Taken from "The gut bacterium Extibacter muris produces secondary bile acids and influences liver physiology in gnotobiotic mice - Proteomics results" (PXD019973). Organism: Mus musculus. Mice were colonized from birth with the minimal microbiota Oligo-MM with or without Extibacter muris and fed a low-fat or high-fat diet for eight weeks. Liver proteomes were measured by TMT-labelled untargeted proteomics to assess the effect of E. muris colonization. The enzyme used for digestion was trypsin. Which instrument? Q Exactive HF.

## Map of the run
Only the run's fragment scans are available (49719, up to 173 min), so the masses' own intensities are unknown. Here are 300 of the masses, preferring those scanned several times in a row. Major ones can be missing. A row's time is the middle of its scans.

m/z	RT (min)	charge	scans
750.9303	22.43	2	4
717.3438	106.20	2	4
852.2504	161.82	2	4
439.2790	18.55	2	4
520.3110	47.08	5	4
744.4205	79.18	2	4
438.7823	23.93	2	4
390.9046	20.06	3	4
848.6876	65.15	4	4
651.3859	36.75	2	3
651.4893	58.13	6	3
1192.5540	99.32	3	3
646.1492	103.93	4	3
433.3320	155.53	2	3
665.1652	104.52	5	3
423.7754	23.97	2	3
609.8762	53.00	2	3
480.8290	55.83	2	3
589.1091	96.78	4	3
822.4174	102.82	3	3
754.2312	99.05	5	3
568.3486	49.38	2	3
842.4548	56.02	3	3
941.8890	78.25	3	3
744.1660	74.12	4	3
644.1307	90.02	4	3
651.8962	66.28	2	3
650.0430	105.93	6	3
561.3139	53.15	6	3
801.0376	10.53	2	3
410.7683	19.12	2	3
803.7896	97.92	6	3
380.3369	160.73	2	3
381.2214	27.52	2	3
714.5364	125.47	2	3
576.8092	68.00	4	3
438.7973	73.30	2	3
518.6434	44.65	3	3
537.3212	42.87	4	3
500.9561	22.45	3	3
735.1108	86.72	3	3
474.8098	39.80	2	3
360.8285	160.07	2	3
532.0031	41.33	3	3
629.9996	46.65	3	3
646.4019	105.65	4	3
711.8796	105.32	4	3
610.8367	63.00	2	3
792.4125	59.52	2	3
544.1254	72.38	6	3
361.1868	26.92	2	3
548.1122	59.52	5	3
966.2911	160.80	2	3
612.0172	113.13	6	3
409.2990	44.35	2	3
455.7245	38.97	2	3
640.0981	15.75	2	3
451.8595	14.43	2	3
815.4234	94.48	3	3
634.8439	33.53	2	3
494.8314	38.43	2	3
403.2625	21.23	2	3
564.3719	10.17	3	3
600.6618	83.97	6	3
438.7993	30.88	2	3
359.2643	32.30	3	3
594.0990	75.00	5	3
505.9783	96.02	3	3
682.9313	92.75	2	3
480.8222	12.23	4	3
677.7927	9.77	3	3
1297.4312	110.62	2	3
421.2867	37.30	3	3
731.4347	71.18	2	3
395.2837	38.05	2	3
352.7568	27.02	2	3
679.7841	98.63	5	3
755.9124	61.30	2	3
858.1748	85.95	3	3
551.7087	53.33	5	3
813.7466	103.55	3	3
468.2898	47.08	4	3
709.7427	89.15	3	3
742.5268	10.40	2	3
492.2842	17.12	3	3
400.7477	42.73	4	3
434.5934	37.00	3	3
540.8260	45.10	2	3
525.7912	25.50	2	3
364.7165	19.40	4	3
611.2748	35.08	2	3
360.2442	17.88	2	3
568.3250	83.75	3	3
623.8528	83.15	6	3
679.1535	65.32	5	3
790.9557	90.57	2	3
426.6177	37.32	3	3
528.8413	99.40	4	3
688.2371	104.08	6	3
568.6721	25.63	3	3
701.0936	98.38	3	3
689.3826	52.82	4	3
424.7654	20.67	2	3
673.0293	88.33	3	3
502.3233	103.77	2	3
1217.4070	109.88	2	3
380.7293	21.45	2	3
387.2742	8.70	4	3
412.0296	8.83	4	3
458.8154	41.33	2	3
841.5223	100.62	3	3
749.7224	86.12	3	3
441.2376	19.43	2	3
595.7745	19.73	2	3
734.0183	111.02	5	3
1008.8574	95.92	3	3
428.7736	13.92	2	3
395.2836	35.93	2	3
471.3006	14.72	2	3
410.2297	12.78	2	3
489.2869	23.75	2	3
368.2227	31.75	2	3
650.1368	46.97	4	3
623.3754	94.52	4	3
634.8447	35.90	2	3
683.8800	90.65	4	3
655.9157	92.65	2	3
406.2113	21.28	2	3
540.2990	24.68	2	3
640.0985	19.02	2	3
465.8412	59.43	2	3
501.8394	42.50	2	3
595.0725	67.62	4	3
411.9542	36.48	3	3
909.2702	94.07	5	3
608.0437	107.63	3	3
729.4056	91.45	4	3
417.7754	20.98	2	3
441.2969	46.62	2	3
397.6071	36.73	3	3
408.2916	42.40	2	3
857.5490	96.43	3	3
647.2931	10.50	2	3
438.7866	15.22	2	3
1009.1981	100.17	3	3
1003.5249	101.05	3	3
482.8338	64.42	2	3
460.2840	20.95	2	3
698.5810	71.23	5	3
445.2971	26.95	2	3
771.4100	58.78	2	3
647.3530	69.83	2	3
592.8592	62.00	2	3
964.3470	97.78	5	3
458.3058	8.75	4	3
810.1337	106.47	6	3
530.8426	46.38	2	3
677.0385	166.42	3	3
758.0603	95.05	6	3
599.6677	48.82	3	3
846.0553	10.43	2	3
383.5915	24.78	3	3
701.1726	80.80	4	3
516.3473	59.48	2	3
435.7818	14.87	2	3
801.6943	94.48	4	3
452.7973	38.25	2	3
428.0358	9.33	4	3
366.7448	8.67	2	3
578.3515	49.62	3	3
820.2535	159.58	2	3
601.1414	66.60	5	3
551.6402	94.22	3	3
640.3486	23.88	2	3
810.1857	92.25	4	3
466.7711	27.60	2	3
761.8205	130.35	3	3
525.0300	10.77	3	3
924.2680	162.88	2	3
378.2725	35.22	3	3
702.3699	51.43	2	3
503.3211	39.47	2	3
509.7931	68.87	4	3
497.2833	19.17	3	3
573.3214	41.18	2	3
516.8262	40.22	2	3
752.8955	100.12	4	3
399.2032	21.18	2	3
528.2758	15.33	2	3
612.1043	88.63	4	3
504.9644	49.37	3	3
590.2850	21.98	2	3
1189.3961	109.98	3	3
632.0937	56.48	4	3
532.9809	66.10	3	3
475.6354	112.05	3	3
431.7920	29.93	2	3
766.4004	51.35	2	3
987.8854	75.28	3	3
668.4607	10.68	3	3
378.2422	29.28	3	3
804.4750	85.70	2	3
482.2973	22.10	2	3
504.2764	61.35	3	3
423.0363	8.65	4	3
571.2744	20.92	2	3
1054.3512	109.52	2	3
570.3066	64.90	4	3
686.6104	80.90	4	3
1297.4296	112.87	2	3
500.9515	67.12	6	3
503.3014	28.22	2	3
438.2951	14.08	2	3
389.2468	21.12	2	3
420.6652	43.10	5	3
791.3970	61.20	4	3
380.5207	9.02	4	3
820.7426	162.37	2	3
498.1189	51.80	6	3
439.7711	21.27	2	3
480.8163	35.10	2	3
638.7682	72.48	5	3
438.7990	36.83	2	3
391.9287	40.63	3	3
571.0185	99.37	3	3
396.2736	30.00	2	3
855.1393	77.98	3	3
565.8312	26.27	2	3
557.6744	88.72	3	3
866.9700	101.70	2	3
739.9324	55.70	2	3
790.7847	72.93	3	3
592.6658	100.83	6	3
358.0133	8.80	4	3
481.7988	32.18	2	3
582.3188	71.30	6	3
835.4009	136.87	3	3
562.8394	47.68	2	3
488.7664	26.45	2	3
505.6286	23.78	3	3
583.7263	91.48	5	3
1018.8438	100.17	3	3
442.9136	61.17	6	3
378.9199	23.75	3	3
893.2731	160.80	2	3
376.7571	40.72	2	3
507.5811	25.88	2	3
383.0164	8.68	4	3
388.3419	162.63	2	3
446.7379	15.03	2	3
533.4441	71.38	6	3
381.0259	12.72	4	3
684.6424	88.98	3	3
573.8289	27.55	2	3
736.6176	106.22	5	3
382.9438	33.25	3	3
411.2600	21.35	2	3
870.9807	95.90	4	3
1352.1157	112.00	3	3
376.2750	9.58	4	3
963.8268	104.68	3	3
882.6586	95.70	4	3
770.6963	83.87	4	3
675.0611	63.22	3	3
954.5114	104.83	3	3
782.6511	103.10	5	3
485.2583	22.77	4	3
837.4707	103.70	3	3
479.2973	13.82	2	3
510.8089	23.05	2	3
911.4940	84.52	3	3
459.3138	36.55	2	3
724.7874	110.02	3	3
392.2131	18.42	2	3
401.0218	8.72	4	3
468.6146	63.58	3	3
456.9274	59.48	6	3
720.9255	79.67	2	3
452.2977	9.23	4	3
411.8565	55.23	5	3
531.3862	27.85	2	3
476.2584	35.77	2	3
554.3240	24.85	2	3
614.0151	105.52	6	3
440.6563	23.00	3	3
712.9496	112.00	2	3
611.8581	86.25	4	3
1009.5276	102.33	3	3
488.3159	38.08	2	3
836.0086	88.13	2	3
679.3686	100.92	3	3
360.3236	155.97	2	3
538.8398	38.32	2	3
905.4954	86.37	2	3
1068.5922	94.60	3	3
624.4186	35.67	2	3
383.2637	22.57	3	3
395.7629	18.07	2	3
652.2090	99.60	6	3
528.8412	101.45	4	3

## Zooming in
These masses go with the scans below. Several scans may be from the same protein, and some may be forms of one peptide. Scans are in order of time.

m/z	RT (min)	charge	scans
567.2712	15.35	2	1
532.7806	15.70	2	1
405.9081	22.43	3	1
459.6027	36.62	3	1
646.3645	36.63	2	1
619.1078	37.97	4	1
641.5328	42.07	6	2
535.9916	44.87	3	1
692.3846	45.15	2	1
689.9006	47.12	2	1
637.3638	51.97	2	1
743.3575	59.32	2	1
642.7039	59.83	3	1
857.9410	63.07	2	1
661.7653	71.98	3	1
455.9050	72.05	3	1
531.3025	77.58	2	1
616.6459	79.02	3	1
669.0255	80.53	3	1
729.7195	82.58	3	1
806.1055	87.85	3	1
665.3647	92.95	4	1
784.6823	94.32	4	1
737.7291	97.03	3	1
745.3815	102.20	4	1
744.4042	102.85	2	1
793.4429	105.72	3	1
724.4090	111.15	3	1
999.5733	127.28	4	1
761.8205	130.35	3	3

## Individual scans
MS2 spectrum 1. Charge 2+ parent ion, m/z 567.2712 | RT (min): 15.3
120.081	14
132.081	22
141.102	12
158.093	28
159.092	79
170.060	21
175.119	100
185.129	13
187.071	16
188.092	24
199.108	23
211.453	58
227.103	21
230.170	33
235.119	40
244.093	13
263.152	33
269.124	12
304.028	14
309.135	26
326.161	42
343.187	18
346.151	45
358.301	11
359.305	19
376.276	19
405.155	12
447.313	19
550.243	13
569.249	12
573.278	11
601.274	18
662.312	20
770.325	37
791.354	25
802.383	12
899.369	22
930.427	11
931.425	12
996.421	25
Ions assigned:
- 158.09: y1-NH3
- 159.09: imm W
- 175.12: y1
- 326.16: b2-NH3
- 343.19: b2
- 573.28: a4
- 601.27: b4
- 662.31: y5
- 791.35: y6
- 930.43: y7-NH3
- 931.43: y7-NH3 iso1
Proposed sequence: WREEQTER
P(correct): 99%
Not ruled out: n/a
Protein: Clathrin light chain A (Clta, O08585)

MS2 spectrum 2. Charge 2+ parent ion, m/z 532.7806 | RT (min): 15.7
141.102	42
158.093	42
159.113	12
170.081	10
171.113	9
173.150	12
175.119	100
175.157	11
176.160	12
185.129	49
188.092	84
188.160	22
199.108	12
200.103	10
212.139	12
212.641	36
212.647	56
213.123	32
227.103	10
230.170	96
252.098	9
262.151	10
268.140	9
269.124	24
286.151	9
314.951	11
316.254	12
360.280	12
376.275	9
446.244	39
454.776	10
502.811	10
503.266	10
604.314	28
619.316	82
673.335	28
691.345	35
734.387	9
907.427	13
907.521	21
Ions assigned:
- 158.09: y1-NH3
- 175.12: y1
- 230.17: intact tag
- 286.15: y2-NH3
- 446.24: b2
- 503.27: b3
- 604.31: b4
- 619.32: y6
- 673.34: b5-H2O
- 691.35: b5
Proposed sequence: (tmt)-TDGTSAQR
P(correct): 95%
Not ruled out: n/a
Protein: Sorting nexin-9 (Snx9, Q91VH2)

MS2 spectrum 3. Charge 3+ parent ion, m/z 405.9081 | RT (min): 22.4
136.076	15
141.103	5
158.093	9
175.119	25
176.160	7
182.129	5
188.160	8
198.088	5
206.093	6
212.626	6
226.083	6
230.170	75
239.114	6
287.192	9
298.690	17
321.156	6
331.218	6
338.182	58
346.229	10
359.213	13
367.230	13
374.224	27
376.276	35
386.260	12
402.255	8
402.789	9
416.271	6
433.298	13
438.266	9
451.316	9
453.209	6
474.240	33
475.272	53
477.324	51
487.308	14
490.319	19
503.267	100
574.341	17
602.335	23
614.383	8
Ions assigned:
- 230.17: intact tag
- 239.11: internal HT
- 287.19: b1
- 298.69: y3-H2O++
- 338.18: internal VHT
- 346.23: a2
- 374.22: b2
- 376.28: y1
- 453.21: internal SEVH
- 475.27: a3
- 477.32: y2
- 503.27: b3
- 574.34: a4
- 602.34: b4
- 614.38: y3
Proposed sequence: (tmt)-GSEVHTK(tmt)
P(correct): 99%
Not ruled out: n/a
Protein: Desmin (Des, P31001)

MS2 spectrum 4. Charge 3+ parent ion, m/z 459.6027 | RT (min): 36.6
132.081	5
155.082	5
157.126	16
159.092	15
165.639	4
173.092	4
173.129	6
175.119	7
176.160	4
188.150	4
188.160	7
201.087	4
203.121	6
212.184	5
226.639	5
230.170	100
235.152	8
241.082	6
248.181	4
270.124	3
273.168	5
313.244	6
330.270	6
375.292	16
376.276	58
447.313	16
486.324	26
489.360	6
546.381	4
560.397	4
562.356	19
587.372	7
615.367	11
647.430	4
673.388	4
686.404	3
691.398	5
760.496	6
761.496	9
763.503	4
Ions assigned:
- 159.09: imm W
- 230.17: intact tag
- 235.15: b2-NH3++
- 273.17: y2-NH3++
- 330.27: a1
- 376.28: y1
- 486.32: b2
- 562.36: y2
- 587.37: a3
- 615.37: b3
- 673.39: y3-H2O
- 686.40: b4
- 691.40: y3
Proposed sequence: K(tmt)QEAEWK(tmt)
P(correct): 80%
Not ruled out: n/a
Protein: Clathrin light chain A (Clta, O08585), if the peptide is right

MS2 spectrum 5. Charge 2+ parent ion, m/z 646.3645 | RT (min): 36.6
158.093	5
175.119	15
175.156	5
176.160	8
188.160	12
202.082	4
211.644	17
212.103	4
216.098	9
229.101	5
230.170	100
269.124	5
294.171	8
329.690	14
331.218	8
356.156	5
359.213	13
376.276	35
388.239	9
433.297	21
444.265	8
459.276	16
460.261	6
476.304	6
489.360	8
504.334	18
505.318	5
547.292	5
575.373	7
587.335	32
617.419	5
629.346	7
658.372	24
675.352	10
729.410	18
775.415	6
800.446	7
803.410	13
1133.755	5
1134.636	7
Ions assigned:
- 230.17: intact tag
- 376.28: y1
- 444.27: b2
- 505.32: y2
- 629.35: b4
Proposed sequence: (tmt)-VDNAASEK(tmt)
P(correct): 90%
Not ruled out: n/a
Protein: Cleavage stimulation factor subunit 2 (Cstf2, Q8BIQ5) (or a close relative)

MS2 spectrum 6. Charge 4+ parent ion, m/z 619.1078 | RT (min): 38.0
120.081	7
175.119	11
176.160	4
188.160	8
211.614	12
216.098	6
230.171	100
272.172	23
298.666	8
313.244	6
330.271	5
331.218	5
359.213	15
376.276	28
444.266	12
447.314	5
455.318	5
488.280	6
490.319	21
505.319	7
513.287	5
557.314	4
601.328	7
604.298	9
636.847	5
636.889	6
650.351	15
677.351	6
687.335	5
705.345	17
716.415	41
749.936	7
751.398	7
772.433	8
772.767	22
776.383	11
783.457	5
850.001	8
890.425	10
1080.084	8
Ions assigned:
- 230.17: intact tag
- 331.22: a1
- 359.21: b1
- 376.28: y1
- 488.28: b5++
- 505.32: y2
- 601.33: b7++
- 636.85: b8++
- 636.89: y7++
- 716.42: y4
- 749.94: y9++
- 783.46: internal PEAQK(tmt)
Proposed sequence: (tmt)-ESGDK(tmt)PEAQK(tmt)PNEK(tmt)
P(correct): 99%
Not ruled out: n/a
Protein: Hypoxia up-regulated protein 1 (Hyou1, Q9JKR6)
Likely also present: (tmt)-VDC(cam)TANTNTC(cam)NK(tmt), 3+, precursor 619.31. Ions: b2 444.27, y2 490.32, b3 604.30, y3 650.35, b4 705.35, y4 751.40, b5 776.38, b6 890.43

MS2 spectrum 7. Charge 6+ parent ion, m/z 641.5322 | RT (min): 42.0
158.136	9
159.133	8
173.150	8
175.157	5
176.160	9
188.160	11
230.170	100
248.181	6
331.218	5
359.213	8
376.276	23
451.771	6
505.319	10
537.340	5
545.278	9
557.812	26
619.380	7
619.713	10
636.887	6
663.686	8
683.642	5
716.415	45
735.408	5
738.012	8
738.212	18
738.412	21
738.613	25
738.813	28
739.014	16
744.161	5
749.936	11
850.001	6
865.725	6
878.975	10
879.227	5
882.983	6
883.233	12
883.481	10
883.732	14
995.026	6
Against scan 6, the neutral mass is about 1370.75 Da heavier. The peaks in common include that scan's b1, y1, y2, y4, y7++ and y9++.
Ions assigned:
- 230.17: intact tag
- 331.22: a1
- 359.21: b1
- 376.28: y1
- 451.77: b4++
- 505.32: y2
- 537.34: y5++
- 545.28: b3
- 557.81: b6++
- 619.38: y10+++
- 619.71: y10+++ iso1
- 636.89: y7++
- 663.69: b12+++
- 716.42: y4
- 749.94: y9++
- 995.03: b12++
Proposed sequence: (tmt)-EGEK(tmt)PDEK(tmt)ESGDK(tmt)PEAQK(tmt)PNEK(tmt)
P(correct): 99%
Not ruled out: n/a
Protein: Hypoxia up-regulated protein 1 (Hyou1, Q9JKR6)

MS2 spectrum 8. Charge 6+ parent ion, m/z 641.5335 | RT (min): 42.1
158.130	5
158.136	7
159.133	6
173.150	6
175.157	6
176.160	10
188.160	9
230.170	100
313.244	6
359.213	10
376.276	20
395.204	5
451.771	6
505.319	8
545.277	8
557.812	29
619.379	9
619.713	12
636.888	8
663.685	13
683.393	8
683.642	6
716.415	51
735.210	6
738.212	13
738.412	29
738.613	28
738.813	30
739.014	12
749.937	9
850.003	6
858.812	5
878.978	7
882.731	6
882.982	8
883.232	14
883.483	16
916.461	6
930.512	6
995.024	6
Same precursor as scan 7 and at about the same time. Recurring here: scan 7's b12++, b12+++, y1, y2, y4, y7++, y9++ and y10+++.
Ions assigned:
- 230.17: intact tag
- 359.21: b1
- 376.28: y1
- 451.77: b4++
- 505.32: y2
- 545.28: b3
- 557.81: b6++
- 619.38: y10+++
- 619.71: y10+++ iso1
- 636.89: y7++
- 663.69: b12+++
- 716.42: y4
- 749.94: y9++
- 995.02: b12++
Proposed sequence: (tmt)-EGEK(tmt)PDEK(tmt)ESGDK(tmt)PEAQK(tmt)PNEK(tmt)
P(correct): 90%
Not ruled out: n/a
Protein: Hypoxia up-regulated protein 1 (Hyou1, Q9JKR6)

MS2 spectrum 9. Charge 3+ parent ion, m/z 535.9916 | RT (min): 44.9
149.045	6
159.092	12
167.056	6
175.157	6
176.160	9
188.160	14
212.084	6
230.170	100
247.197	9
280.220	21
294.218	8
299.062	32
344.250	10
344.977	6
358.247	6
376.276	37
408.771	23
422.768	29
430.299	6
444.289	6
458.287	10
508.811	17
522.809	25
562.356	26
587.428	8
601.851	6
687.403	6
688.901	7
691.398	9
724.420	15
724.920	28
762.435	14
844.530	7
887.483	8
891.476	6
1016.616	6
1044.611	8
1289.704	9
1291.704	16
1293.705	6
Ions assigned:
- 159.09: imm W
- 230.17: intact tag
- 294.22: b1++
- 358.25: b2++
- 376.28: y1
- 422.77: b3++
- 458.29: b4++
- 522.81: b5++
- 562.36: y2
- 587.43: b1
- 691.40: y3
- 762.44: y4
- 844.53: b3
- 891.48: y5
- 1016.62: a5
- 1044.61: b5
Proposed sequence: (tmt)-K(tmt)QEAEWK(tmt)
P(correct): 99%
Not ruled out: n/a
Protein: Clathrin light chain A (Clta, O08585)

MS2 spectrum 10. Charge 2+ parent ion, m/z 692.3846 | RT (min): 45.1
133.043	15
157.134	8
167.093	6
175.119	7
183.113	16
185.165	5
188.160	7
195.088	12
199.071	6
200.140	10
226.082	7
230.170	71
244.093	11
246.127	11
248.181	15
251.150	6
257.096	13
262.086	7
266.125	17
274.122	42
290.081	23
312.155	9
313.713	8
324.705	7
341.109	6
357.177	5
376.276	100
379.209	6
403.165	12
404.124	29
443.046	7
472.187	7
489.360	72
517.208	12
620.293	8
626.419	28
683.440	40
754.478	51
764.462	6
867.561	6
Ions assigned: none
Proposed sequence: unknown

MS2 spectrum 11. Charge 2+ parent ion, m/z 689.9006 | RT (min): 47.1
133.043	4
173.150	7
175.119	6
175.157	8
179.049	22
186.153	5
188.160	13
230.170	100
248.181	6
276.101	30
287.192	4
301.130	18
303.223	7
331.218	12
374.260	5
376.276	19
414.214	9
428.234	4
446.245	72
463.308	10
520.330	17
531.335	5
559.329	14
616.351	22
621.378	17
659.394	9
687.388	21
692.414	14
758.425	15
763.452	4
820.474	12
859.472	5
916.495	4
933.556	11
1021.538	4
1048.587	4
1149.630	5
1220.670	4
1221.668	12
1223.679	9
Ions assigned:
- 230.17: intact tag
- 303.22: a1
- 331.22: b1
- 376.28: y1
- 428.23: b2-H2O
- 446.25: b2
- 463.31: y2
- 520.33: y3
- 531.34: a3
- 559.33: b3
- 616.35: b4
- 621.38: y4
- 659.39: a5
- 687.39: b5
- 692.41: y5
- 758.43: b6
- 763.45: y6
- 820.47: y7
- 859.47: b7
- 916.50: b8
- 933.56: y8
- 1048.59: y9
Proposed sequence: (tmt)-TDLGAATGSK(tmt)
P(correct): 99%
Not ruled out: n/a
Protein: H/ACA ribonucleoprotein complex subunit 2 (Nhp2, Q9CRB2)

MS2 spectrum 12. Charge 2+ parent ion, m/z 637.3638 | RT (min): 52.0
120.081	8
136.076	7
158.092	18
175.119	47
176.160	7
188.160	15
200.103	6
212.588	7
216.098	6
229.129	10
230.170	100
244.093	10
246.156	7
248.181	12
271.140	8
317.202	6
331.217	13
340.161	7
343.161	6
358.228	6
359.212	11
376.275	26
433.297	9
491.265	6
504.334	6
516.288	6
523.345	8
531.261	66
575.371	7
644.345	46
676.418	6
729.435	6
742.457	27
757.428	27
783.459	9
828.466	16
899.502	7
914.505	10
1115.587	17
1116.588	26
Ions assigned:
- 158.09: y1-NH3
- 175.12: y1
- 200.10: internal AQ
- 229.13: y2-NH3
- 230.17: intact tag
- 246.16: y2
- 271.14: internal AAQ
- 331.22: a1
- 359.21: b1
- 516.29: y5
- 531.26: b3
- 644.35: b4
- 729.44: a5
- 742.46: y7
- 757.43: b5
- 828.47: b6
- 899.50: b7
- 914.51: y9
Proposed sequence: (tmt)-EGDLLAAQAR picked at isotope +1
P(correct): 90%
Not ruled out: n/a
Protein: Prelamin-A/C (Lmna, P48678)

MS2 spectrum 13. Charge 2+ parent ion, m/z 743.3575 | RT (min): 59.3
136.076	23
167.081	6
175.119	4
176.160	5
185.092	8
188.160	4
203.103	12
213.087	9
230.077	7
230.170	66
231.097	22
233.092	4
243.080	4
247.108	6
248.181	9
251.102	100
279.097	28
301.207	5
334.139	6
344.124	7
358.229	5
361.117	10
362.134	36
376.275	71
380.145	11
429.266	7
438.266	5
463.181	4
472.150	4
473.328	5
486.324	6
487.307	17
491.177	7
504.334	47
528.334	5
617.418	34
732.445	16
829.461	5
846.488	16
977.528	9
Ions assigned:
- 136.08: imm Y
- 203.10: internal TE-CO
- 213.09: internal TE-H2O
- 230.08: internal ND
- 230.17: intact tag
- 231.10: internal TE
- 251.10: a2
- 279.10: b2
- 361.12: internal MND
- 362.13: b3-H2O
- 376.28: y1
- 380.15: b3
- 486.32: y2-H2O
- 487.31: y2-NH3
- 491.18: b4-H2O
- 504.33: y2
- 617.42: y3
- 732.45: y4
- 829.46: y5-NH3
- 846.49: y5
- 977.53: y6
Proposed sequence: DYTEMNDLQK(tmt)
P(correct): 99%
Not ruled out: n/a
Protein: Glutathione peroxidase 1 (Gpx1, P11352)

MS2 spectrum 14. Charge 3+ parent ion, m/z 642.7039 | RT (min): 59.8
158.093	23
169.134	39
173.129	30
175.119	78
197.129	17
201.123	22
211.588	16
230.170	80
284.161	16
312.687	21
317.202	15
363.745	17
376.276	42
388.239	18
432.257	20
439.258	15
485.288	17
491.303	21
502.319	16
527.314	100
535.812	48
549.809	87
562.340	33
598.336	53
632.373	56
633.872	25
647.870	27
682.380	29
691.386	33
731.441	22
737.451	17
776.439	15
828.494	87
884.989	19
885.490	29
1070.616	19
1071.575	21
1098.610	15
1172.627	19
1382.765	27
Ions assigned:
- 158.09: y1-NH3
- 169.13: internal PV-CO
- 173.13: internal SL-CO
- 175.12: y1
- 197.13: internal PV
- 201.12: internal SL
- 230.17: intact tag
- 284.16: internal PVS
- 312.69: b4-NH3++
- 317.20: b1
- 388.24: b2
- 432.26: y4
- 485.29: b8++
- 527.31: b3-NH3
- 549.81: b9++
- 598.34: b10++
- 632.37: y6
- 647.87: b11++
- 682.38: b12-H2O++
- 691.39: b12++
- 731.44: y7
- 737.45: b5-NH3
- 776.44: b14++
- 828.49: y8
- 1070.62: a9
- 1071.58: y11
- 1098.61: b9
- 1172.63: y12
- 1382.77: y14
Proposed sequence: (tmt)-SARPLTGGEPVSLGSLR
P(correct): 99%
Not ruled out: n/a
Protein: Glutathione peroxidase 1 (Gpx1, P11352)

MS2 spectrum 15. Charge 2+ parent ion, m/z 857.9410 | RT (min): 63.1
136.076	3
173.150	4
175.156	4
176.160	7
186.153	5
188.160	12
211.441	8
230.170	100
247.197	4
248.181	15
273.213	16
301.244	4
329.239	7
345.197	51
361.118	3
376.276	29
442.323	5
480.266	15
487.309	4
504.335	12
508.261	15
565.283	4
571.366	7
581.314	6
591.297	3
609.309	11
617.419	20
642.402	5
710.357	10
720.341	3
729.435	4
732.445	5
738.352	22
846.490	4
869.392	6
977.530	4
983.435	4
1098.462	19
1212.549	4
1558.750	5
Relative to scan 13, this peptide measures about 229.17 Da heavier. The peaks in common include that scan's y1, y2, y3, y4, y5 and y6. Shifted by that mass: scan 13's b2 to 508.26, b3 to 609.31.
Ions assigned:
- 136.08: imm Y
- 230.17: intact tag
- 345.20: b1
- 361.12: internal MND
- 376.28: y1
- 480.27: a2
- 487.31: y2-NH3
- 504.34: y2
- 508.26: b2
- 581.31: a3
- 591.30: b3-H2O
- 609.31: b3
- 617.42: y3
- 710.36: a4
- 720.34: b4-H2O
- 732.45: y4
- 738.35: b4
- 846.49: y5
- 869.39: b5
- 977.53: y6
- 983.44: b6
- 1098.46: b7
Proposed sequence: (tmt)-DYTEMNDLQK(tmt)
P(correct): 99%
Not ruled out: n/a
Protein: Glutathione peroxidase 1 (Gpx1, P11352)

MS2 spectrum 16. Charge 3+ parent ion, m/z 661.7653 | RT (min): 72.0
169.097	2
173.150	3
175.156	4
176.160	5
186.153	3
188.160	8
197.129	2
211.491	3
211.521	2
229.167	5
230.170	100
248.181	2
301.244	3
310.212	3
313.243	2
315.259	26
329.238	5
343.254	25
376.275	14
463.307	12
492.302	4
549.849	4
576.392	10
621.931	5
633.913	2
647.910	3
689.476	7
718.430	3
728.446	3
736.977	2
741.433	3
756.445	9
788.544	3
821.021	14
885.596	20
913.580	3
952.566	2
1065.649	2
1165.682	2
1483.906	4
Ions assigned:
- 169.10: internal PA
- 197.13: internal PV
- 230.17: intact tag
- 310.21: internal PVL
- 315.26: a1
- 343.25: b1
- 376.28: y1
- 463.31: y2
- 549.85: b6++
- 576.39: y3
- 621.93: y7++
- 647.91: b8++
- 689.48: y4
- 736.98: y9++
- 741.43: b5
- 756.45: internal PATEK(tmt)
- 788.54: y5
- 821.02: y11++
- 885.60: y6
Proposed sequence: (tmt)-LPATEK(tmt)PVLLSK(tmt)
P(correct): 99%
Not ruled out: n/a
Protein: Hypoxia up-regulated protein 1 (Hyou1, Q9JKR6)

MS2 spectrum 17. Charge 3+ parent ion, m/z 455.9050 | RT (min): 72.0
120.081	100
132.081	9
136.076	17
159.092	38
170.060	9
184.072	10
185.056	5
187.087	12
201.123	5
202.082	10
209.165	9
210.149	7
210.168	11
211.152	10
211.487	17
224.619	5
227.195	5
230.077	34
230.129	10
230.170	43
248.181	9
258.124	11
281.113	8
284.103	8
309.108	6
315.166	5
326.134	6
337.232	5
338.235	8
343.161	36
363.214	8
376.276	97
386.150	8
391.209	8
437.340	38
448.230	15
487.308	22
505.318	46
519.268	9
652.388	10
Ions assigned:
- 120.08: imm F
- 159.09: imm W
- 202.08: a2
- 230.08: b2
- 230.13: internal AW-CO
- 230.17: intact tag
- 258.12: internal AW
- 315.17: a3
- 326.13: b3-NH3
- 343.16: b3
- 376.28: y1
- 487.31: y2-H2O
- 505.32: y2
- 652.39: y3
Proposed sequence: NDIAWNFEK(tmt)
P(correct): 99%
Not ruled out: n/a
Protein: Glutathione peroxidase 1 (Gpx1, P11352)

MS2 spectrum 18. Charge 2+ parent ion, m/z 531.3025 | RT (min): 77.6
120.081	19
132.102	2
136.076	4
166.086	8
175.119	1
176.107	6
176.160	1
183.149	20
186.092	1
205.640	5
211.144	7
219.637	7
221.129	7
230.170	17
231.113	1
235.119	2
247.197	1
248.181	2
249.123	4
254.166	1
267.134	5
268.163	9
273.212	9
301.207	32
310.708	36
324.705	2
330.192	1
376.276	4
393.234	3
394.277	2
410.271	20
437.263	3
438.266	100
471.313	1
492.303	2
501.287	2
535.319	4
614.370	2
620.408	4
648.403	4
Ions assigned:
- 120.08: imm F
- 166.09: y1
- 183.15: internal PL-CO
- 211.14: internal PL
- 230.17: intact tag
- 235.12: internal HP
- 249.12: y2-H2O
- 267.13: y2
- 273.21: a1
- 301.21: b1
- 324.71: b4++
- 410.27: a2
- 438.27: b2
- 535.32: b3
- 620.41: a4
- 648.40: b4
Proposed sequence: (tmt)-AHPLFTF
P(correct): 99%
Not ruled out: n/a
Protein: Glutathione peroxidase 1 (Gpx1, P11352)

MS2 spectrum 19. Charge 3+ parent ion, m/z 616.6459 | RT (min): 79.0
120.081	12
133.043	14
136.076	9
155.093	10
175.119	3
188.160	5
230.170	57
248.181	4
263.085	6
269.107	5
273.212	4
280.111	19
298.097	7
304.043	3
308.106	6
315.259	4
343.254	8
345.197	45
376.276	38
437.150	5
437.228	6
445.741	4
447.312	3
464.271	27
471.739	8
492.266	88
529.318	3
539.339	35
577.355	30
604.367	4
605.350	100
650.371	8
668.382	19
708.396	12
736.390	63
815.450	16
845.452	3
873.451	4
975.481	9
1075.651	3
Ions assigned:
- 120.08: imm F
- 133.04: imm C(cam)
- 136.08: imm Y
- 230.17: intact tag
- 269.11: internal MH
- 280.11: internal C(cam)F-CO
- 298.10: internal HC(cam)
- 308.11: internal C(cam)F
- 345.20: b1
- 376.28: y1
- 437.15: internal C(cam)FE
- 437.23: b5++
- 464.27: a2
- 492.27: b2
- 539.34: y2
- 577.36: a3
- 605.35: b3
- 650.37: y3-H2O
- 668.38: y3
- 708.40: a4
- 736.39: b4
- 815.45: y4
- 845.45: a5
- 873.45: b5
- 975.48: y5
Proposed sequence: (tmt)-DFIMHC(cam)FEYK(tmt)
P(correct): 99%
Not ruled out: n/a
Protein: Peroxisomal coenzyme A diphosphatase NUDT7 (Nudt7, Q99P30)

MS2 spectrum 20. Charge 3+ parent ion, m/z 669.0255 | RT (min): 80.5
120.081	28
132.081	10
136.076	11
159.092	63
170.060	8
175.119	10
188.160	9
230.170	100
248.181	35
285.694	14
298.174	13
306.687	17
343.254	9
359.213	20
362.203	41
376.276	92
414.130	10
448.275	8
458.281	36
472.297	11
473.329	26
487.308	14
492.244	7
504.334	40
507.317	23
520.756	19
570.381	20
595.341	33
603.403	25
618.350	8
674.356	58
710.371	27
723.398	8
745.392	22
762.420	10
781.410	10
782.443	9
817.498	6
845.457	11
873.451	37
Ions assigned:
- 159.09: imm W
- 230.17: intact tag
- 359.21: b1
- 376.28: y1
- 472.30: b2
- 487.31: y2-NH3
- 504.33: y2
- 603.40: y3
- 674.36: b4
- 745.39: b5
- 817.50: y5
- 845.46: a6
- 873.45: b6
Proposed sequence: (tmt)-EISDAQWEDVVQK(tmt)
P(correct): 99%
Not ruled out: n/a
Protein: Male-enhanced antigen 1 (Mea1, Q64327)

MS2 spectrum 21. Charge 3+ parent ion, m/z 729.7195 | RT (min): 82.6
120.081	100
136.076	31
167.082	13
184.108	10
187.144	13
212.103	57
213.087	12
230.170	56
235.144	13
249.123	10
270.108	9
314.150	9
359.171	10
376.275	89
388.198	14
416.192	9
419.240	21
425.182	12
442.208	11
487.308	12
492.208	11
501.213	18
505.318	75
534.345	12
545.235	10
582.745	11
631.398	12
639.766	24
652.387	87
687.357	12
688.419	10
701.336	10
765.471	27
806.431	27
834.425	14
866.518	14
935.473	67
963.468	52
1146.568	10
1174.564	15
Ions assigned:
- 120.08: imm F
- 136.08: imm Y
- 184.11: internal PN-CO
- 212.10: internal PN
- 230.17: intact tag
- 235.14: a2
- 249.12: internal FT
- 359.17: internal PNF
- 376.28: y1
- 416.19: internal PGGGF
- 419.24: b3
- 487.31: y2-H2O
- 505.32: y2
- 545.24: internal PGGGFE
- 652.39: y3
- 687.36: b7
- 765.47: y4
- 806.43: a8
- 834.43: b8
- 866.52: y5
- 935.47: a9
- 963.47: b9
- 1146.57: a11
- 1174.56: b11
Proposed sequence: YVRPGGGFEPNFTLFEK(tmt)
P(correct): 99%
Not ruled out: n/a
Protein: Glutathione peroxidase 1 (Gpx1, P11352)

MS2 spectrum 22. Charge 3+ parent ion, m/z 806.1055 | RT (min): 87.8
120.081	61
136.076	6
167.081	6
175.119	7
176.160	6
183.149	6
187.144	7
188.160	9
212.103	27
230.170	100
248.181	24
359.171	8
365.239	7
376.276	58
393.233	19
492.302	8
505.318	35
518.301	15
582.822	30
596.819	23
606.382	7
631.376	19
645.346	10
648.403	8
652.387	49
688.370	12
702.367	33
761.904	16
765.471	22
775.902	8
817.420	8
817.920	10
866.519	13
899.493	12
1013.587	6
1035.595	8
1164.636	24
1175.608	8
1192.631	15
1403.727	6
Relative to scan 21, this peptide measures about 229.16 Da heavier. The peaks in common include scan 21's y1, y2, y3, y4 and y5. Moved by the same mass: that scan's b3 to 648.40, b9 to 1192.63, b11 to 1403.73.
Ions assigned:
- 120.08: imm F
- 136.08: imm Y
- 212.10: internal PN
- 230.17: intact tag
- 359.17: internal PNF
- 365.24: a1
- 376.28: y1
- 393.23: b1
- 492.30: b2
- 505.32: y2
- 596.82: b9++
- 631.38: b3-NH3
- 645.35: b10++
- 648.40: b3
- 652.39: y3
- 702.37: b11++
- 765.47: y4
- 775.90: b12++
- 817.42: b13-H2O++
- 817.92: b13-NH3++
- 866.52: y5
- 899.49: b7-NH3
- 1013.59: y6
- 1164.64: a9
- 1175.61: b9-NH3
- 1192.63: b9
- 1403.73: b11
Proposed sequence: (tmt)-YVRPGGGFEPNFTLFEK(tmt)
P(correct): 99%
Not ruled out: n/a
Protein: Glutathione peroxidase 1 (Gpx1, P11352)

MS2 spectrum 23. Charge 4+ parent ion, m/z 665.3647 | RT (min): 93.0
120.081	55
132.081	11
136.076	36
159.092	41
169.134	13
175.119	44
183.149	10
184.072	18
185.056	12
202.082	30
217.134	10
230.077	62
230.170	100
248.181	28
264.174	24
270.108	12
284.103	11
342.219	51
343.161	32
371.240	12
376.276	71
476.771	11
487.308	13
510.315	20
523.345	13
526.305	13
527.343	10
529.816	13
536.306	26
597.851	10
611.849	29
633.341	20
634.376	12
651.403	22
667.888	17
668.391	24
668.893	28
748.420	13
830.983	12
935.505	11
Ions assigned:
- 120.08: imm F
- 159.09: imm W
- 175.12: y1
- 202.08: a2
- 230.08: b2
- 230.17: intact tag
- 264.17: y4++
- 270.11: internal GPD
- 342.22: y6++
- 343.16: b3
- 476.77: y9++
- 487.31: internal EK(tmt)
- 510.32: y4-NH3
- 526.31: y10++
- 527.34: y4
- 634.38: internal FEK(tmt)
- 748.42: internal NFEK(tmt)
- 935.51: y9-NH3
Proposed sequence: NDIAWNFEK(tmt)FLVGPDGVPVRR
P(correct): 90%
Not ruled out: n/a
Protein: Glutathione peroxidase 1 (Gpx1, P11352)

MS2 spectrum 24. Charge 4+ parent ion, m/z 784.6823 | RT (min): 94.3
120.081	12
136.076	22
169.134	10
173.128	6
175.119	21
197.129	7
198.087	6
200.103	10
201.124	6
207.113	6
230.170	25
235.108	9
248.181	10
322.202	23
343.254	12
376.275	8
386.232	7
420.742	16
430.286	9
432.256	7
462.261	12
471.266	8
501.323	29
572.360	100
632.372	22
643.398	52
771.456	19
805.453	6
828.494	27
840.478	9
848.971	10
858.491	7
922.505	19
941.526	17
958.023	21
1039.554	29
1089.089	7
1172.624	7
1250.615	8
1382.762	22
Relative to scan 14, this peptide measures about 1209.61 Da heavier. Shared peaks include that scan's y1, y4, y6, y8, y12 and y14.
Ions assigned:
- 120.08: imm F
- 136.08: imm Y
- 169.13: internal PV-CO
- 173.13: internal TV-CO
- 175.12: y1
- 197.13: internal PV
- 200.10: internal AQ
- 201.12: internal TV
- 207.11: internal YA-CO
- 230.17: intact tag
- 235.11: internal YA
- 343.25: b1
- 430.29: b2
- 432.26: y4
- 501.32: b3
- 572.36: b4
- 632.37: y6
- 643.40: b5
- 771.46: b6
- 805.45: y16++
- 828.49: y8
- 840.48: b7-H2O
- 848.97: y17++
- 858.49: b7
- 922.51: y18++
- 941.53: b8-H2O
- 958.02: y19++
- 1039.55: y20++
- 1089.09: y21++
- 1172.62: y12
- 1382.76: y14
Proposed sequence: (tmt)-LSAAAQSTVYAFSARPLTGGEPVSLGSLR
P(correct): 99%
Not ruled out: n/a
Protein: Glutathione peroxidase 1 (Gpx1, P11352)

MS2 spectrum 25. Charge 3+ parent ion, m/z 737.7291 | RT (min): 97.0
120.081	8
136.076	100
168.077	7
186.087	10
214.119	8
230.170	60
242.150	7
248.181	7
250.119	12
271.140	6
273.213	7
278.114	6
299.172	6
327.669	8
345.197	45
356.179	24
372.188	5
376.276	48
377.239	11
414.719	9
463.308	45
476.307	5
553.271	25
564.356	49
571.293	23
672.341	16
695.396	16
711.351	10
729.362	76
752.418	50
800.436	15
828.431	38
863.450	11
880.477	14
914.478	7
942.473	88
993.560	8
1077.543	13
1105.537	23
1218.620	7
Ions assigned:
- 136.08: imm Y
- 186.09: internal QG
- 214.12: internal VN
- 230.17: intact tag
- 242.15: internal IQ
- 250.12: internal NY-CO
- 271.14: internal GVN
- 278.11: internal NY
- 299.17: internal IQG
- 345.20: b1
- 372.19: internal TGVN
- 376.28: y1
- 463.31: y2
- 564.36: y3
- 571.29: b3
- 672.34: b4
- 695.40: y4
- 711.35: b5-H2O
- 729.36: b5
- 752.42: y5
- 800.44: a6
- 828.43: b6
- 863.45: y6-NH3
- 880.48: y6
- 914.48: a7
- 942.47: b7
- 993.56: y7
- 1077.54: a8
- 1105.54: b8
- 1218.62: b9
Proposed sequence: (tmt)-DPETGVNYLIQGMTSK(tmt)
P(correct): 99%
Not ruled out: n/a
Protein: Peroxisomal coenzyme A diphosphatase NUDT7 (Nudt7, Q99P30)

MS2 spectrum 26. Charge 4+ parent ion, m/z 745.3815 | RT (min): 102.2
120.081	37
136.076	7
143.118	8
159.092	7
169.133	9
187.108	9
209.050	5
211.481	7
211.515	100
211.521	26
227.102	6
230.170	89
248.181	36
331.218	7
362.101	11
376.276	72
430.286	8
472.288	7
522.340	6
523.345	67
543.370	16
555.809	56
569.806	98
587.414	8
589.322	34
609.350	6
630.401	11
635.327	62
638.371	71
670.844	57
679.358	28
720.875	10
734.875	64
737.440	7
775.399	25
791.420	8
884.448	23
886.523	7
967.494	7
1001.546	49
Ions assigned:
- 120.08: imm F
- 230.17: intact tag
- 331.22: b1
- 362.10: internal MDD
- 376.28: y1
- 430.29: b2
- 523.35: y2
- 543.37: b3
- 569.81: b9++
- 630.40: b4
- 635.33: b10++
- 638.37: y3
- 670.84: b11++
- 734.88: b12++
- 737.44: y4
- 791.42: b13++
- 884.45: b15++
- 886.52: b7
- 967.49: y6
- 1001.55: b8
Proposed sequence: (tmt)-TVLSANADHMAQIEGLMDDVDFK(tmt)
P(correct): 99%
Not ruled out: n/a
Protein: Hypoxia up-regulated protein 1 (Hyou1, Q9JKR6)

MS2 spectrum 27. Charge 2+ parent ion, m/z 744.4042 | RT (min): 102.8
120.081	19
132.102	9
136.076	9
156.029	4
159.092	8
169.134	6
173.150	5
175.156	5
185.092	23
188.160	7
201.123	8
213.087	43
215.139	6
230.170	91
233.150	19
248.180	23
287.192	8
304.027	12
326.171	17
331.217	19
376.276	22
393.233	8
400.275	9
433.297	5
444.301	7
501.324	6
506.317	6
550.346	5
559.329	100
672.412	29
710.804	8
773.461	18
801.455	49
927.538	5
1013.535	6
Ions assigned:
- 132.10: y1
- 215.14: y2-H2O
- 230.17: intact tag
- 233.15: y2
- 326.17: internal PDI
- 331.22: b1
- 444.30: b2
- 559.33: b3
- 672.41: b4
- 773.46: a5
- 801.46: b5
- 1013.54: b7
Proposed sequence: (tmt)-TIDIEPDIETL
P(correct): 99%
Not ruled out: n/a
Protein: Glutathione peroxidase 1 (Gpx1, P11352)

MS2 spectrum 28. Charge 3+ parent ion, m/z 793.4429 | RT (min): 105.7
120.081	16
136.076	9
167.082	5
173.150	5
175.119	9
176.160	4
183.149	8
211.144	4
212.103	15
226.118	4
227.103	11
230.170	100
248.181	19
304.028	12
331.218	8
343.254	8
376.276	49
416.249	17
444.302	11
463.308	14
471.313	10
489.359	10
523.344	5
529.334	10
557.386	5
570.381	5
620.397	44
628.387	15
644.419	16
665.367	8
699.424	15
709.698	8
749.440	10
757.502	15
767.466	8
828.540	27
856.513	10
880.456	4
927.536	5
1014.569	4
Ions assigned:
- 120.08: imm F
- 226.12: internal APG
- 230.17: intact tag
- 331.22: b1
- 376.28: y1
- 444.30: b2
- 523.34: y2
- 557.39: b3
- 620.40: y3
- 644.42: b4
- 757.50: b5
- 767.47: y4
- 828.54: b6
Proposed sequence: (tmt)-TLISLAPGSPNPSM(ox)FPFK(tmt)
P(correct): 98%
Not ruled out: n/a
Protein: Kynurenine/alpha-aminoadipate aminotransferase, mitochondrial (Aadat, Q9WVM8)

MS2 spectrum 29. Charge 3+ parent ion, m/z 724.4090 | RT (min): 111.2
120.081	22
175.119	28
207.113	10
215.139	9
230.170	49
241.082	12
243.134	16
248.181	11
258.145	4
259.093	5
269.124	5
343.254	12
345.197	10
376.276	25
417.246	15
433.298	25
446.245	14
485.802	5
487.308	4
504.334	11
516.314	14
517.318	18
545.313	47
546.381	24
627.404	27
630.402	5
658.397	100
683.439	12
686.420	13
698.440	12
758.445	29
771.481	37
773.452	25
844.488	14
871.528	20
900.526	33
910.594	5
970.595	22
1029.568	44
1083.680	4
Ions assigned:
- 175.12: y1
- 215.14: internal LE-CO
- 230.17: intact tag
- 241.08: internal EE-H2O
- 243.13: internal LE
- 258.15: internal SGL
- 259.09: internal EE
- 345.20: b1
- 417.25: y3
- 446.25: b2
- 516.31: y4
- 517.32: a3
- 545.31: b3
- 630.40: a4
- 658.40: b4
- 686.42: y6
- 771.48: b5
- 773.45: y7
- 844.49: y8
- 900.53: b6
- 1029.57: b7
Proposed sequence: (tmt)-DTVLLEELGQASGLVLER
P(correct): 99%
Not ruled out: n/a
Protein: Methyltransferase-like 26 (Mettl26, Q9DCS2)
Likely also present: (tmt)-LLGNMIVIVLGHHLGK(tmt), 3+, precursor 724.79. Ions: y1 376.28, y2 433.30, y3 546.38, b4 627.40, y4 683.44, b5 758.45, b6 871.53, b7 970.60, b8 1083.68

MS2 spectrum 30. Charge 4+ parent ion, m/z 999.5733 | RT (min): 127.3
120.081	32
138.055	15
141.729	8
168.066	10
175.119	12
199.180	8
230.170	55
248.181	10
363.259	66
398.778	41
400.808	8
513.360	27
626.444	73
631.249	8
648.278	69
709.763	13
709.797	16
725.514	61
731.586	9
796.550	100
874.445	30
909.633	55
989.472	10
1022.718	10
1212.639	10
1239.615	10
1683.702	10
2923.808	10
Ions assigned:
- 120.08: imm F
- 175.12: y1
- 230.17: intact tag
- 513.36: b3
- 626.44: b4
- 631.25: y5-NH3
- 648.28: y5
- 725.51: b5
- 796.55: b6
- 874.45: y7
- 909.63: b7
- 989.47: y8
- 1022.72: b8
- 1239.62: y10
Proposed sequence: (tmt)-LAVLVALIILEQSPAFK(tmt)IDFDLHDLIPSC(cam)ER picked at isotope +1
P(correct): 90%
Not ruled out: n/a
Protein: Peroxisomal coenzyme A diphosphatase NUDT7 (Nudt7, Q99P30)

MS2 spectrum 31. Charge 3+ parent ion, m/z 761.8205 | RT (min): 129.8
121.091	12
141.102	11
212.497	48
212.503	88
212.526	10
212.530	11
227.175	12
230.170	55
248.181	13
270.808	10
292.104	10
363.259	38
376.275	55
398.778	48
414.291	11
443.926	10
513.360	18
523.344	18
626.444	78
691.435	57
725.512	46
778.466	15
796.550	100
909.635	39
Ions assigned:
- 227.18: internal LI
- 230.17: intact tag
- 376.28: y1
- 414.29: b2
- 513.36: b3
- 523.34: y2
- 626.44: b4
- 691.44: y4
- 725.51: b5
- 778.47: y5
- 796.55: b6
- 909.64: b7
Proposed sequence: (tmt)-LAVLVALIILEQSPAFK(tmt)
P(correct): 99%
Not ruled out: n/a
Protein: Peroxisomal coenzyme A diphosphatase NUDT7 (Nudt7, Q99P30)

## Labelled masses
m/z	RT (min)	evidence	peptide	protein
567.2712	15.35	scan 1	WREEQTER	Clta
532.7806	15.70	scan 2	(tmt)-TDGTSAQR	Snx9
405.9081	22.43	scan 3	(tmt)-GSEVHTK(tmt)	Des
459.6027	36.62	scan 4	K(tmt)QEAEWK(tmt) (uncertain)	Clta, if the peptide is right
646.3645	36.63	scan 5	(tmt)-VDNAASEK(tmt)	Cstf2 (or a close relative)
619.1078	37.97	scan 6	(tmt)-ESGDK(tmt)PEAQK(tmt)PNEK(tmt)	Hyou1
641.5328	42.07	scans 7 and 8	(tmt)-EGEK(tmt)PDEK(tmt)ESGDK(tmt)PEAQK(tmt)PNEK(tmt)	Hyou1
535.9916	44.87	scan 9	(tmt)-K(tmt)QEAEWK(tmt)	Clta
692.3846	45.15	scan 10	not assigned	-
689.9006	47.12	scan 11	(tmt)-TDLGAATGSK(tmt)	Nhp2
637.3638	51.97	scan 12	(tmt)-EGDLLAAQAR picked at isotope +1	Lmna
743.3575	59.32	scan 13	DYTEMNDLQK(tmt)	Gpx1
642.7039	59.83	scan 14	(tmt)-SARPLTGGEPVSLGSLR	Gpx1
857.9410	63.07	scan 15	(tmt)-DYTEMNDLQK(tmt)	Gpx1
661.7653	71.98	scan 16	(tmt)-LPATEK(tmt)PVLLSK(tmt)	Hyou1
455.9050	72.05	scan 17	NDIAWNFEK(tmt)	Gpx1
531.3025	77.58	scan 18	(tmt)-AHPLFTF	Gpx1
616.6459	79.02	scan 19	(tmt)-DFIMHC(cam)FEYK(tmt)	Nudt7
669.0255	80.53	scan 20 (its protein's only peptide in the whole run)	(tmt)-EISDAQWEDVVQK(tmt)	Mea1 (rests on one peptide)
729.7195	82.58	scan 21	YVRPGGGFEPNFTLFEK(tmt)	Gpx1
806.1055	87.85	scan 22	(tmt)-YVRPGGGFEPNFTLFEK(tmt)	Gpx1
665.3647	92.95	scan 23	NDIAWNFEK(tmt)FLVGPDGVPVRR	Gpx1
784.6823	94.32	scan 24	(tmt)-LSAAAQSTVYAFSARPLTGGEPVSLGSLR	Gpx1
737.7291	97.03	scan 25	(tmt)-DPETGVNYLIQGMTSK(tmt)	Nudt7
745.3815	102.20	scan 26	(tmt)-TVLSANADHMAQIEGLMDDVDFK(tmt)	Hyou1
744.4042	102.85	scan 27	(tmt)-TIDIEPDIETL	Gpx1
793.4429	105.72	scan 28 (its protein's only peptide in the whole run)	(tmt)-TLISLAPGSPNPSM(ox)FPFK(tmt)	Aadat (rests on one peptide)
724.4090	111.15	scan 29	(tmt)-DTVLLEELGQASGLVLER	Mettl26
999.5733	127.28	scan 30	(tmt)-LAVLVALIILEQSPAFK(tmt)IDFDLHDLIPSC(cam)ER picked at isotope +1	Nudt7
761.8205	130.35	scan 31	(tmt)-LAVLVALIILEQSPAFK(tmt)	Nudt7

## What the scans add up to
- Scans 1 and 9: 2 peptides of Clathrin light chain A (Clta, O08585). These scans cover residues 112-119 and 129-135 of its 235 residues. Scan 4 may belong here too.
- Scans 6, 7, 8, 16 and 26: 4 peptides of Hypoxia up-regulated protein 1 (Hyou1, Q9JKR6). These scans cover residues 318-340, 648-669 and 878-889 of its 999 residues.
- Scans 13, 14, 15, 17, 18, 21, 22, 23, 24 and 27: 8 peptides of Glutathione peroxidase 1 (Gpx1, P11352). These scans cover residues 6-34, 53-62, 96-112, 120-126, 156-176 and 183-193 of its 201 residues.
- Scans 19, 25, 30 and 31: 4 peptides of Peroxisomal coenzyme A diphosphatase NUDT7 (Nudt7, Q99P30). These scans cover residues 169-225 of its 236 residues.